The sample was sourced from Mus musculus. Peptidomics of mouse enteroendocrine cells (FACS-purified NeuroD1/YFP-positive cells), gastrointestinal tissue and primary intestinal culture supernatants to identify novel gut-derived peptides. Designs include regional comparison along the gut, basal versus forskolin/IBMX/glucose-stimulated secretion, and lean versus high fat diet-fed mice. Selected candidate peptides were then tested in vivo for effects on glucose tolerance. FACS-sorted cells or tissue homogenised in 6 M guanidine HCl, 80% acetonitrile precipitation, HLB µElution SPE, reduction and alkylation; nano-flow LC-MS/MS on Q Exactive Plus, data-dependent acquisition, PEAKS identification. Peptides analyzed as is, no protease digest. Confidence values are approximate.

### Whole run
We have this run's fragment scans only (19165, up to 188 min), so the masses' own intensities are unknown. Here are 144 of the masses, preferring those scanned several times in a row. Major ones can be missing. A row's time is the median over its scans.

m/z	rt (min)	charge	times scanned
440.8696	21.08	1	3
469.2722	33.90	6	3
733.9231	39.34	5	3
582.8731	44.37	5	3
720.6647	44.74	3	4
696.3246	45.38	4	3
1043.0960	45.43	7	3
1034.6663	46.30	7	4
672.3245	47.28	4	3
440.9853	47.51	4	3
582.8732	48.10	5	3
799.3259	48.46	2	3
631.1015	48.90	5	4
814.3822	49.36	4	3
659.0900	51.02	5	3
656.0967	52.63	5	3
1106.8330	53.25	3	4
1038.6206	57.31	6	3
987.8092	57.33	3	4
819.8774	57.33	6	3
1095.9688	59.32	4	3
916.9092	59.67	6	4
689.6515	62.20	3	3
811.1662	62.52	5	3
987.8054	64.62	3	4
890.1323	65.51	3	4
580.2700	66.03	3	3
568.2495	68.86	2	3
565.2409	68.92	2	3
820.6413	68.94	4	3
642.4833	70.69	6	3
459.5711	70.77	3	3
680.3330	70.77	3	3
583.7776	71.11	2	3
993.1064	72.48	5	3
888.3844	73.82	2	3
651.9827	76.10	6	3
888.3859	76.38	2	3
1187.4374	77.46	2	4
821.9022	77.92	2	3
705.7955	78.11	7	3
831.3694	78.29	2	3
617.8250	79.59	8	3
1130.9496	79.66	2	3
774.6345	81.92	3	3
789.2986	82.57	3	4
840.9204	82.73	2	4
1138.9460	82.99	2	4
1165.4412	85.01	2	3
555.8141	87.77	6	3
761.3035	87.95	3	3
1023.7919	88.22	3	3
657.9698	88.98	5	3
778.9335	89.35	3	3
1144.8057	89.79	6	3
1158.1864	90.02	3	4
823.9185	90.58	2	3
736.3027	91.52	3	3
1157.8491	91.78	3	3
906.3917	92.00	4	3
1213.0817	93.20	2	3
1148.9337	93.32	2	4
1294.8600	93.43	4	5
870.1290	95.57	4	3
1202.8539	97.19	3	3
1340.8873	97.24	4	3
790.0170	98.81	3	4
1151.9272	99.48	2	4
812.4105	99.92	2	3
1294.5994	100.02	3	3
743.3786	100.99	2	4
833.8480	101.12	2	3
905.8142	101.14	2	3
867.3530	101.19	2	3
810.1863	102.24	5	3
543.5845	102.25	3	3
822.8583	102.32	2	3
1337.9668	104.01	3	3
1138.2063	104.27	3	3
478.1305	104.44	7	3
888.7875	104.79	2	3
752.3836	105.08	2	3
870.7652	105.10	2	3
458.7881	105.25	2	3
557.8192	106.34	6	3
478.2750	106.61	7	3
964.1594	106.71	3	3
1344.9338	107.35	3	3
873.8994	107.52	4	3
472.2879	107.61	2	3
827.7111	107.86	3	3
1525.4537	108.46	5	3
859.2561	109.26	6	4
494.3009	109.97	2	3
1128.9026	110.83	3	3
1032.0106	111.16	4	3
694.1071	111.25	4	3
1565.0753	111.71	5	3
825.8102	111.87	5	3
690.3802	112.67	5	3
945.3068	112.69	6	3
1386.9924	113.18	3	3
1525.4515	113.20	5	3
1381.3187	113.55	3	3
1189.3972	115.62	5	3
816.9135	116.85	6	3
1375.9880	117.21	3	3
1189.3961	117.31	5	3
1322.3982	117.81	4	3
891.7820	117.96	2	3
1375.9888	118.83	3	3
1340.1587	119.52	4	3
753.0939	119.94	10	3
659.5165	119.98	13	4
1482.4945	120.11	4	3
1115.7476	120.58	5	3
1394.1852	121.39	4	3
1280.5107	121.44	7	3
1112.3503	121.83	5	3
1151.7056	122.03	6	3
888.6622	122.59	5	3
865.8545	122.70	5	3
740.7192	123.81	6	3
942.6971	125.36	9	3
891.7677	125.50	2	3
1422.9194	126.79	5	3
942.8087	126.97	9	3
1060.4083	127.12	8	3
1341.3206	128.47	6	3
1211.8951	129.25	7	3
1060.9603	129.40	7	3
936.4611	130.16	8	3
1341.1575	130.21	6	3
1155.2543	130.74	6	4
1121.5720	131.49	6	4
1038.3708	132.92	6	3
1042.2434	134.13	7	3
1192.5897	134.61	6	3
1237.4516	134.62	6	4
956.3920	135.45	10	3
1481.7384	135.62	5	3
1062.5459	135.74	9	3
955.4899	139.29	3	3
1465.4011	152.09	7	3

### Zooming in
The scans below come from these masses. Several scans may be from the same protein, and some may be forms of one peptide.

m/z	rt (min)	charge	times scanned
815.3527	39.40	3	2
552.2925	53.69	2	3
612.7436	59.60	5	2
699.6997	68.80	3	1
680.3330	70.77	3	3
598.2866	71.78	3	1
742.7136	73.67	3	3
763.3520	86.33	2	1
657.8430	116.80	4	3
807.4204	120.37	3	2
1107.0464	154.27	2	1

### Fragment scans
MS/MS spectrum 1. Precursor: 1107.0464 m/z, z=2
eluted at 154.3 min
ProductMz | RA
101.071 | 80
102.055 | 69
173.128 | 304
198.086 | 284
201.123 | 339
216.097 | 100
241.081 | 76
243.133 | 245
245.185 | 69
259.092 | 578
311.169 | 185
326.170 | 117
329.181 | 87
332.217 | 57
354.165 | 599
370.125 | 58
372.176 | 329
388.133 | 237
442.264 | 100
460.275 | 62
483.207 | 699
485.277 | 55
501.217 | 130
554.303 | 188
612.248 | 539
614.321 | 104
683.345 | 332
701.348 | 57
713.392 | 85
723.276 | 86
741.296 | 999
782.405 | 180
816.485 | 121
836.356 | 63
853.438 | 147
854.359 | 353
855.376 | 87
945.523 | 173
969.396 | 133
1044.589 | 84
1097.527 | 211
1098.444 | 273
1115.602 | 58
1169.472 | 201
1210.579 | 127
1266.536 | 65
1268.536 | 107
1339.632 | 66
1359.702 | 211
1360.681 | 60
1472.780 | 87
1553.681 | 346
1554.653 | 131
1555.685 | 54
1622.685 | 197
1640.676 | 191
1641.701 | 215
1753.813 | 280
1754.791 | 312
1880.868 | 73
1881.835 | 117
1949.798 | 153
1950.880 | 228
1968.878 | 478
Proposed peptide: (pyro)-QELEEELDEAVERSLQSIL
Confidence in the match: 99%
Runners-up: nothing close
From: Neuroendocrine convertase 2 (Pcsk2, P21661)
Interpreted peaks:
ion	m/z
b(6)	741.296
b(4)	483.207
b(3)	354.165
int EE	259.092
b(5)	612.248
b(17)	1968.878
b(7)	854.359
b(13)	1553.681
int SL	201.123
int ELE	372.176
int SL-CO	173.128
int QS-H2O	198.086
b(15)	1753.813
b(9)	1098.444
int EL	243.133
int EEE	388.133
b(17)-H2O	1950.880
y(12)	1359.702
b(10)	1169.472
b(14)-H2O	1622.685
int SLQ-H2O	311.169
y(8)	945.523
b(8)	969.396
int ELEE	501.217
y(7)	816.485
b(16)	1881.835
a(3)	326.170
b(11)	1268.536
y(11)-NH3++	614.321
y(4)-H2O	442.264
int QS	216.097
y(13)	1472.780
int SLQ	329.181
b(6)-H2O	723.276
y(9)	1044.589
imm. Q	101.071
b(2)	241.081
imm. E	102.055
y(2)	245.185
b(7)-H2O	836.356
y(4)	460.275
int EEE-H2O	370.125
y(3)	332.217
int RSLQ	485.277

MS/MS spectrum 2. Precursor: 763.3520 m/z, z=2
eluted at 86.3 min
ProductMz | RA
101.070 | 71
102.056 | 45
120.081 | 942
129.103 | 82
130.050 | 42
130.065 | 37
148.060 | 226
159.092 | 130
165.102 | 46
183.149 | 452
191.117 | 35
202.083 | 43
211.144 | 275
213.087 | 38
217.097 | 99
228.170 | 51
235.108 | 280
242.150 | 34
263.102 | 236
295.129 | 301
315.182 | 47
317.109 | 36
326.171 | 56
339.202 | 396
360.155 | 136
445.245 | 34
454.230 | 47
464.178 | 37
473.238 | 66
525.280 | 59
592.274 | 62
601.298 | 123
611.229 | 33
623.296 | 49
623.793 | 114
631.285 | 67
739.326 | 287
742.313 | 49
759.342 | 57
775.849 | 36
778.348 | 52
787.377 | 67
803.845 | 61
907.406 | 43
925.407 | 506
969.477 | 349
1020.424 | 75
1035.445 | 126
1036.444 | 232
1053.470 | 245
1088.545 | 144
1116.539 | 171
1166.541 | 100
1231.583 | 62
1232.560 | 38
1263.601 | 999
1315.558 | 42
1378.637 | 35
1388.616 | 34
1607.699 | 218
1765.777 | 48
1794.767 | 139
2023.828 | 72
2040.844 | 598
Proposed peptide: FDPLQWKNSDFE
Confidence in the match: 99%
Runners-up: nothing close
From: Secretogranin-1 (Chgb, P16014)
Interpreted peaks:
ion	m/z
y(10)	1263.601
imm. F	120.081
y(7)	925.407
int PL-CO	183.149
int PLQ	339.202
y(2)	295.129
y(6)	739.326
a(2)	235.108
int PL	211.144
y(8)	1053.470
b(2)	263.102
y(8)-NH3	1036.444
y(1)	148.060
b(9)	1116.539
a(9)	1088.545
b(3)	360.155
imm. W	159.092
y(8)-H2O	1035.445
b(5)	601.298
y(10)-NH3++	623.793
y(9)	1166.541
imm. Q	101.070
b(6)	787.377
b(4)	473.238
b(10)	1231.583
int PLQW	525.280
int DPL	326.171
y(10)-H2O++	623.296
int WK	315.182
int DPLQ	454.230
imm. E	102.056
int NS	202.083
y(1)-H2O	130.050
int DP	213.087
int NSDF	464.178
int NSD	317.109
b(11)	1378.637
a(4)	445.245
int LQ	242.150
y(5)	611.229

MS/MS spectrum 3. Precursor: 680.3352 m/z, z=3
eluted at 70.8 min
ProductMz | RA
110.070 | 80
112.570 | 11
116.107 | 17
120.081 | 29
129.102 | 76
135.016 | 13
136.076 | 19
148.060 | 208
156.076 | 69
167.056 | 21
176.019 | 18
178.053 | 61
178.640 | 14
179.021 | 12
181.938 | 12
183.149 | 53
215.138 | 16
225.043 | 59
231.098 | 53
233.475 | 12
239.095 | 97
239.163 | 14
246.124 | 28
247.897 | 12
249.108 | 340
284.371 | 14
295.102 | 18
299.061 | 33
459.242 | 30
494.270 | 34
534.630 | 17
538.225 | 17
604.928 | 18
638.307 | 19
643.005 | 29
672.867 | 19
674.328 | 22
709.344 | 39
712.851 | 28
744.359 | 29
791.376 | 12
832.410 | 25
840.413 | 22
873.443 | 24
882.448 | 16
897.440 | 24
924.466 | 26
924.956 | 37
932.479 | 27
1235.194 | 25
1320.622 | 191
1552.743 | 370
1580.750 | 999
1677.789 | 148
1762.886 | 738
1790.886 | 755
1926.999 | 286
Proposed peptide: EVRFPDRQYEPYPITE
Confidence in the match: 90%
Runners-up: nothing close
From: Secretogranin-1 (Chgb, P16014)
Interpreted peaks:
ion	m/z
b(12)	1580.750
b(14)	1790.886
a(14)	1762.886
a(12)	1552.743
y(2)	249.108
y(1)	148.060
b(10)	1320.622
b(13)	1677.789
y(2)-H2O	231.098
b(11)++	709.344
y(4)	459.242
imm. F	120.081
b(6)	744.359
y(14)-NH3++	897.440
prec-H2O+++	674.328
imm. Y	136.076
int IT	215.138
b(7)-H2O	882.448

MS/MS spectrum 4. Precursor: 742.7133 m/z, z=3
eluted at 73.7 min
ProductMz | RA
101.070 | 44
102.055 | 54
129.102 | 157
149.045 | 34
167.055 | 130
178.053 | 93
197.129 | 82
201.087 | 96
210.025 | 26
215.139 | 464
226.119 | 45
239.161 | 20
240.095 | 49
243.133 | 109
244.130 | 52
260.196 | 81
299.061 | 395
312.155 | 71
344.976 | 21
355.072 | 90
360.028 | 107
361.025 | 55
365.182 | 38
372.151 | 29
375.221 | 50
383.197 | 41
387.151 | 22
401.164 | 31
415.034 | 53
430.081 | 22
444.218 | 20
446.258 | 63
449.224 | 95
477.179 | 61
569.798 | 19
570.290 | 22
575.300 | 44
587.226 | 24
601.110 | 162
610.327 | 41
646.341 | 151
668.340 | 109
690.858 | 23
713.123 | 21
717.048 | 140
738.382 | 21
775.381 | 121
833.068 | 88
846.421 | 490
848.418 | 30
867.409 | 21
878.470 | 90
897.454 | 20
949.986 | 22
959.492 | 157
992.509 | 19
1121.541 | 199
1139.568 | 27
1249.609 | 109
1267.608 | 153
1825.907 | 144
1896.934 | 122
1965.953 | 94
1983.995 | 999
Proposed peptide: ELSAERPLNEQIAEAEADKI
Confidence in the match: 99%
Runners-up: nothing close
From: Secretogranin-3 (Scg3, P47867)
Interpreted peaks:
ion	m/z
y(18)	1983.995
y(8)	846.421
a(2)	215.139
b(10)-H2O	1121.541
y(9)	959.492
b(11)	1267.608
y(6)	646.341
y(16)	1825.907
y(17)	1896.934
y(7)	775.381
b(2)	243.133
b(11)-H2O	1249.609
b(6)-H2O	668.340
int AE	201.087
y(18)-H2O	1965.953
b(8)-H2O	878.470
y(2)	260.196
b(3)-H2O	312.155
y(4)	446.258
a(1)	102.055
int DK	244.130
y(3)	375.221
y(5)	575.300
imm. Q	101.070
b(4)-H2O	383.197
int AEAE	401.164
int NEQ	372.151
b(10)	1139.568
b(12)++	690.858
b(10)++	570.290
int AEAD	387.151
int SAER	444.218
y(18)++	992.509

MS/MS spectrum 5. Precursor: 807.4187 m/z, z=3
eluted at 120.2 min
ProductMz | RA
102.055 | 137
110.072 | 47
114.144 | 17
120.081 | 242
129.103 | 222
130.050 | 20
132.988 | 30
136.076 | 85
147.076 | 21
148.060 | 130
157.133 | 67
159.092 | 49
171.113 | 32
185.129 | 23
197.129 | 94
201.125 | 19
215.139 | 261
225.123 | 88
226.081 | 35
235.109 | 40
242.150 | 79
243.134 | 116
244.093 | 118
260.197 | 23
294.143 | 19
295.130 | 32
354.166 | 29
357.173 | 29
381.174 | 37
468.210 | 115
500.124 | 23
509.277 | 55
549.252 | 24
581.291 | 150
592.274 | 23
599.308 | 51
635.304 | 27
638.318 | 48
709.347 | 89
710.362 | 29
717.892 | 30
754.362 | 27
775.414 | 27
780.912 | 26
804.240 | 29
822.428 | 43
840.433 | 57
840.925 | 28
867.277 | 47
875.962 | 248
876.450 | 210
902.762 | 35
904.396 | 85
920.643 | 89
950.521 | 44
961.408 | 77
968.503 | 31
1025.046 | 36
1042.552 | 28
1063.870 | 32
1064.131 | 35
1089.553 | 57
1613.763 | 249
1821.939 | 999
Proposed peptide: ELENLAAMDLELQKIAEKFSQ
Confidence in the match: 99%
Runners-up: nothing close
From: Secretogranin-1 (Chgb, P16014)
Interpreted peaks:
ion	m/z
y(16)	1821.939
a(2)	215.139
y(15)++	875.962
imm. F	120.081
b(5)-H2O	581.291
a(1)	102.055
int EN	244.093
b(2)	243.134
b(4)-H2O	468.210
y(6)	709.347
b(2)-H2O	225.123
int LQ	242.150
int LA-CO	157.133
y(14)++	840.433
y(19)++	1089.553
y(4)	509.277
b(5)	599.308
y(5)	638.318
y(8)	950.521
y(7)	822.428
int FS	235.109
y(3)	381.174
y(18)++	1025.046
int EN-H2O	226.081
b(3)-H2O	354.166
int LA	185.129
y(1)	147.076
y(1)-NH3	130.050

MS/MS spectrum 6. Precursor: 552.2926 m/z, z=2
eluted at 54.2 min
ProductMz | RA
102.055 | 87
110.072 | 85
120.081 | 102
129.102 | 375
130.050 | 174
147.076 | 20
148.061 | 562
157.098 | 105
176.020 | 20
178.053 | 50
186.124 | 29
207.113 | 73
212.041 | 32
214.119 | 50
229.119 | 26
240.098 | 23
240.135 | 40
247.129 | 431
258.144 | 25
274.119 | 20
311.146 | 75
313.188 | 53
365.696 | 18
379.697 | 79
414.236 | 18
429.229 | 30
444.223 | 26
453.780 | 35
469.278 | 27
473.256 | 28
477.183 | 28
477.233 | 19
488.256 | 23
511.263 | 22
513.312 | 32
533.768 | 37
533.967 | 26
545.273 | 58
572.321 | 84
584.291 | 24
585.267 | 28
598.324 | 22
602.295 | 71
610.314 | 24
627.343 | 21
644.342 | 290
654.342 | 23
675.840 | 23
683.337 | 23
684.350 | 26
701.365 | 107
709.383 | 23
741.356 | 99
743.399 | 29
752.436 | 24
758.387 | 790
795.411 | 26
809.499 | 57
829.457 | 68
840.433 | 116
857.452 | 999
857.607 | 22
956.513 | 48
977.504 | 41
Proposed peptide: GVEKMVNVVE
Confidence in the match: 95%
Runners-up: nothing close
From: Neuroendocrine convertase 1 (Pcsk1, P63239)
Interpreted peaks:
ion	m/z
b(8)	857.452
b(7)	758.387
y(1)	148.061
y(2)	247.129
a(2)	129.102
b(6)	644.342
y(1)-H2O	130.050
b(8)-NH3	840.433
b(2)	157.098
b(7)-NH3	741.356
imm. E	102.055
b(7)++	379.697
a(8)	829.457
b(5)	545.273
int VNV	313.188
int VN	214.119
b(9)	956.513
b(8)++	429.229
int VN-CO	186.124
int KMVN	473.256
y(2)-H2O	229.119
a(3)	258.144
int VEKM	488.256
b(4)	414.236

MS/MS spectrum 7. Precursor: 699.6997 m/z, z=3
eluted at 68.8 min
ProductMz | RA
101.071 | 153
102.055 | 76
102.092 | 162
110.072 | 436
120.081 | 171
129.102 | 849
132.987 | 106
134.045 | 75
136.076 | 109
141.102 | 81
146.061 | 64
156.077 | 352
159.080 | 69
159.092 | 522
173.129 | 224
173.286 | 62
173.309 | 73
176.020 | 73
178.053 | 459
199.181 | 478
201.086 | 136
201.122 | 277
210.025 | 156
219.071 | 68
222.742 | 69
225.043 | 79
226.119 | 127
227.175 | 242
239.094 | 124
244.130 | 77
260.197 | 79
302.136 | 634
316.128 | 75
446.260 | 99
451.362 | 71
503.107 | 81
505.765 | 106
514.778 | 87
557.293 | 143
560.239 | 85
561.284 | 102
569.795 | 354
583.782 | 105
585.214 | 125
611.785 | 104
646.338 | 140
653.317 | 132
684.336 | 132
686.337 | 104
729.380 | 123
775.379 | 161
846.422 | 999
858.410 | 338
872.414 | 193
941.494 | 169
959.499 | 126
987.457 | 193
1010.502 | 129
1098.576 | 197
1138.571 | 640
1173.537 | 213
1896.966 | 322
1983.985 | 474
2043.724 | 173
Compared with scan 4, the neutral mass is about 129.04 Da lighter. Shared peaks include that scan's y(2), y(4), y(6), y(7), y(8), y(9), y(17) and y(18). Moved by the same mass, divided by the ion's charge: scan 4's b(10)++ to 505.765 (b(9)++ here), b(11) to 1138.571 (b(10) here).
Proposed peptide: LSAERPLNEQIAEAEADKI
Confidence in the match: 99%
Runners-up: nothing close
From: Secretogranin-3 (Scg3, P47867)
Interpreted peaks:
ion	m/z
y(8)	846.422
b(10)	1138.571
y(18)	1983.985
b(10)++	569.795
y(17)	1896.966
b(2)	201.122
a(2)	173.129
y(9)-H2O	941.494
y(7)	775.379
imm. Q	101.071
y(5)-H2O	557.293
y(6)	646.338
y(9)	959.499
b(9)++	505.765
b(10)-NH3++	561.284
y(4)	446.260
y(2)	260.197
imm. E	102.055
Looks chimeric with: ILWEEVKEAPAD, charge 2, m/z 700.36; its peaks: y(1) 134.045, b(2) 227.175, y(3) 302.136, y(9) 987.457, b(9) 1098.576, y(10) 1173.537

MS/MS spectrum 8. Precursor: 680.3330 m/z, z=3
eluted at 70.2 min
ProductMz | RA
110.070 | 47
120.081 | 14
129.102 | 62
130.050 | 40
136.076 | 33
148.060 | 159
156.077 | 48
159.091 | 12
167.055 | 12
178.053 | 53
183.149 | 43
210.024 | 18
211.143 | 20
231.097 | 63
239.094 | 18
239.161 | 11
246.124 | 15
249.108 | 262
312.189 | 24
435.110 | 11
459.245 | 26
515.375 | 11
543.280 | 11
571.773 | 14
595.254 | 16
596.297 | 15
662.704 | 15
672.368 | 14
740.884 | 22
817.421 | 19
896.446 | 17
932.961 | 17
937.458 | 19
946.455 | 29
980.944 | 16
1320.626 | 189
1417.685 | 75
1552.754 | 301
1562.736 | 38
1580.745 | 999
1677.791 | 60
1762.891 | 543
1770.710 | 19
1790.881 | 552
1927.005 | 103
The same precursor as scan 3. The peaks in common include that scan's b(10), b(12), b(13), b(14), y(1), y(2) and y(4).
Proposed peptide: EVRFPDRQYEPYPITE
Confidence in the match: 90%
Runners-up: nothing close
From: Secretogranin-1 (Chgb, P16014)
Interpreted peaks:
ion	m/z
b(12)	1580.745
b(14)	1790.881
a(14)	1762.891
a(12)	1552.754
y(2)	249.108
b(10)	1320.626
y(1)	148.060
b(11)	1417.685
y(2)-H2O	231.097
b(13)	1677.791
int PI-CO	183.149
y(1)-H2O	130.050
b(12)-H2O	1562.736
imm. Y	136.076
y(4)	459.245
int PIT	312.189
int PI	211.143
b(15)-H2O++	937.458
b(9)++	596.297
imm. F	120.081

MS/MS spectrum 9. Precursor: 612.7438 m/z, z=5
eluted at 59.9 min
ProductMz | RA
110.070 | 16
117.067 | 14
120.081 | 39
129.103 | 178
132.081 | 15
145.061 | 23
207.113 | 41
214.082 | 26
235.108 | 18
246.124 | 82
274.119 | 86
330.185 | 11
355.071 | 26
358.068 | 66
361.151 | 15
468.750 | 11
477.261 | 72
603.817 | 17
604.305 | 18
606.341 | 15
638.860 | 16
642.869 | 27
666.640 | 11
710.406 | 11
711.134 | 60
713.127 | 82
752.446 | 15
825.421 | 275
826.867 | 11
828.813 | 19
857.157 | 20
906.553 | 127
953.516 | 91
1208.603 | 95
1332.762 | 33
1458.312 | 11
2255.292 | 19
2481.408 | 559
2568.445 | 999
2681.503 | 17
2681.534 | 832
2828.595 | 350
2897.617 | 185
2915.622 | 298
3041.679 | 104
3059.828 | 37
Proposed peptide: no peptide assigned

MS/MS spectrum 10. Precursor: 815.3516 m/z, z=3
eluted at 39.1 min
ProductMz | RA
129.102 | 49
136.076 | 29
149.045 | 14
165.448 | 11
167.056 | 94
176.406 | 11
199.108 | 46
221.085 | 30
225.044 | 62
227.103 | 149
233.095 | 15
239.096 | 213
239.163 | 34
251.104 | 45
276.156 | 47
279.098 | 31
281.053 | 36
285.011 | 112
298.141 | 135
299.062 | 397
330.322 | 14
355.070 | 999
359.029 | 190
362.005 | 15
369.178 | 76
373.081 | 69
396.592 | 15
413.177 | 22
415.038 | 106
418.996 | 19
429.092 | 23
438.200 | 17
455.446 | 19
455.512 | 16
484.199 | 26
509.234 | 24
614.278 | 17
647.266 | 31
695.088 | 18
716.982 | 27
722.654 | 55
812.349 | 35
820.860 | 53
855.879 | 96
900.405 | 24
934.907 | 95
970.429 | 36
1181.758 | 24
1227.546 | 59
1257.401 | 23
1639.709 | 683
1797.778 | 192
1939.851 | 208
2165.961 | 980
Proposed peptide: YDPEAASAPGSGNPC(cam)HEASAAQKE
Confidence in the match: 90%
Runners-up: nothing close
From: Dermcidin (DCD, P81605, Homo sapiens), a common contaminant
Interpreted peaks:
ion	m/z
y(22)	2165.961
y(16)	1639.709
y(20)	1939.851
y(18)	1797.778
int PE	227.103
int PEA	298.141
y(17)++	855.879
y(19)++	934.907
int PEAA	369.178
y(11)	1227.546
y(22)+++	722.654
y(2)	276.156
int PE-CO	199.108
a(2)	251.104
y(20)++	970.429
b(6)	647.266
b(2)	279.098
imm. Y	136.076
int PGSGN	413.177
y(11)++	614.278

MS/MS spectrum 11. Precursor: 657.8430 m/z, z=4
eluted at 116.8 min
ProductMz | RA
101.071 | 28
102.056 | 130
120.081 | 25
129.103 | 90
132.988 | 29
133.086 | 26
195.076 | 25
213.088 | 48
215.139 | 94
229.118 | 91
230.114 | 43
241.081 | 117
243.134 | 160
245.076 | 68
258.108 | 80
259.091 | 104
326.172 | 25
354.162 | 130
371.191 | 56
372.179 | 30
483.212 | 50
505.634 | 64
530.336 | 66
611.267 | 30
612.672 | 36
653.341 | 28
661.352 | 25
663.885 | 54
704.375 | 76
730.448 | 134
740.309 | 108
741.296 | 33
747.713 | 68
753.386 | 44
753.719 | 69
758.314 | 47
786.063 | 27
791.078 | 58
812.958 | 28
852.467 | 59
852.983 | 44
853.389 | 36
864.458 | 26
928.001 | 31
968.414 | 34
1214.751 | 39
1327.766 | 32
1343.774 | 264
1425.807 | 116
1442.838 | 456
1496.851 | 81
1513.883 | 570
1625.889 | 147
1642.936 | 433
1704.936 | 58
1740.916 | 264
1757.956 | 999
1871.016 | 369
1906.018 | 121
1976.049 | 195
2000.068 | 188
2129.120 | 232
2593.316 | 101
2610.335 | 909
Proposed peptide: QELEEELDEAVERSLQSILRKN
Confidence in the match: 99%
Runners-up: nothing close
From: Neuroendocrine convertase 2 (Pcsk2, P21661)
Interpreted peaks:
ion	m/z
y(15)	1757.956
y(13)	1513.883
y(12)	1442.838
y(14)	1642.936
y(16)	1871.016
y(11)	1343.774
y(15)-NH3	1740.916
y(18)	2129.120
y(17)	2000.068
int EL	243.134
y(14)-NH3	1625.889
y(6)	730.448
b(3)-NH3	354.162
imm. E	102.056
b(2)-NH3	241.081
y(12)-NH3	1425.807
b(6)-H2O	740.309
int EE	259.091
int EL-CO	215.139
int LD	229.118
y(13)-NH3	1496.851
b(2)	258.108
y(19)+++ 13C	753.719
int DE	245.076
y(4)	530.336
y(20)+++	791.078
b(3)	371.191
y(11)-NH3++	663.885
b(4)-NH3	483.212
b(6)	758.314
y(19)+++	753.386
a(2)	230.114
y(10)	1214.751
b(7)-H2O	853.389
b(8)-H2O	968.414
b(6)-NH3	741.296
b(5)-H2O	611.267
a(1)	101.071
prec-H2O++++	653.341
y(14)-H2O++	812.958

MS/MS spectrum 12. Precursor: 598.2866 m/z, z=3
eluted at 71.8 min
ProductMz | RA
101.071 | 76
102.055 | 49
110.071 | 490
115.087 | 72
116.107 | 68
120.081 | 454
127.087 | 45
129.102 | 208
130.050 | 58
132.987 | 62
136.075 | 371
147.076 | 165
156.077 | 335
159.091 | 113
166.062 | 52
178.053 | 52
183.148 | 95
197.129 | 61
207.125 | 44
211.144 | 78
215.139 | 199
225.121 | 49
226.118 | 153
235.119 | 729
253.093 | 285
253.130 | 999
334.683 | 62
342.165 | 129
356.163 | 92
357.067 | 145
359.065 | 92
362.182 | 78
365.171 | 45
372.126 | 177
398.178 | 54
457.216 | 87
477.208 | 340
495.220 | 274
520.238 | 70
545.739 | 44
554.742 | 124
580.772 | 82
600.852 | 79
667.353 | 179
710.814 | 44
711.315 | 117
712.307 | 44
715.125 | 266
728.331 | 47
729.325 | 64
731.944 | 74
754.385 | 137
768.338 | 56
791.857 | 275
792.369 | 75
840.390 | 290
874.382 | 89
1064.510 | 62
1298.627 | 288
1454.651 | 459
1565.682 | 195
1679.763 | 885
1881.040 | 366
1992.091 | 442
Proposed peptide: ELHDPHYFSPIGFPH
Confidence in the match: 99%
Runners-up: nothing close
From: Clusterin (Clu, Q06890)
Interpreted peaks:
ion	m/z
y(2)	253.130
y(2)-H2O	235.119
imm. H	110.071
imm. F	120.081
imm. Y	136.075
b(4)-H2O	477.208
y(1)	156.077
y(11)	1298.627
int HD	253.093
b(4)	495.220
a(2)	215.139
y(6)	667.353
y(7)	754.385
b(9)-H2O++	554.742
b(6)-H2O	711.315
int PI-CO	183.148
b(6)-H2O++	356.163
b(7)-H2O	874.382
y(4)	457.216
int PI	211.144
b(3)-H2O	362.182
b(8)++	520.238
b(6)	729.325
y(9)	1064.510
int PHY	398.178
b(2)-H2O	225.121
a(1)	102.055
b(6)++	365.171

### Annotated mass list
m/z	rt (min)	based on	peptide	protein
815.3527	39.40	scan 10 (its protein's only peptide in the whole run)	YDPEAASAPGSGNPC(cam)HEASAAQKE	DCD of Homo sapiens, a contaminant (rests on one peptide)
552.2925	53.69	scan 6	GVEKMVNVVE	Pcsk1
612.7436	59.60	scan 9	unknown	-
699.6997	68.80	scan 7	LSAERPLNEQIAEAEADKI	Scg3
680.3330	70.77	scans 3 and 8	EVRFPDRQYEPYPITE	Chgb
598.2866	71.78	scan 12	ELHDPHYFSPIGFPH	Clu
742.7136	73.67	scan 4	ELSAERPLNEQIAEAEADKI	Scg3
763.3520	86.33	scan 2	FDPLQWKNSDFE	Chgb
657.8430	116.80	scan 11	QELEEELDEAVERSLQSILRKN	Pcsk2
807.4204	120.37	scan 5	ELENLAAMDLELQKIAEKFSQ	Chgb
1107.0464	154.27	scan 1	(pyro)-QELEEELDEAVERSLQSIL	Pcsk2

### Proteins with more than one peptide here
- Scans 1 and 11: 2 peptides of Neuroendocrine convertase 2 (Pcsk2, P21661). These scans cover residues 616-637 of its 637 residues.
- Scans 2, 3, 5 and 8: 3 peptides of Secretogranin-1 (Chgb, P16014). These scans cover residues 496-511, 524-535 and 655-675 of its 677 residues.
- Scans 4 and 7: 2 peptides of Secretogranin-3 (Scg3, P47867). These scans cover residues 38-57 of its 471 residues.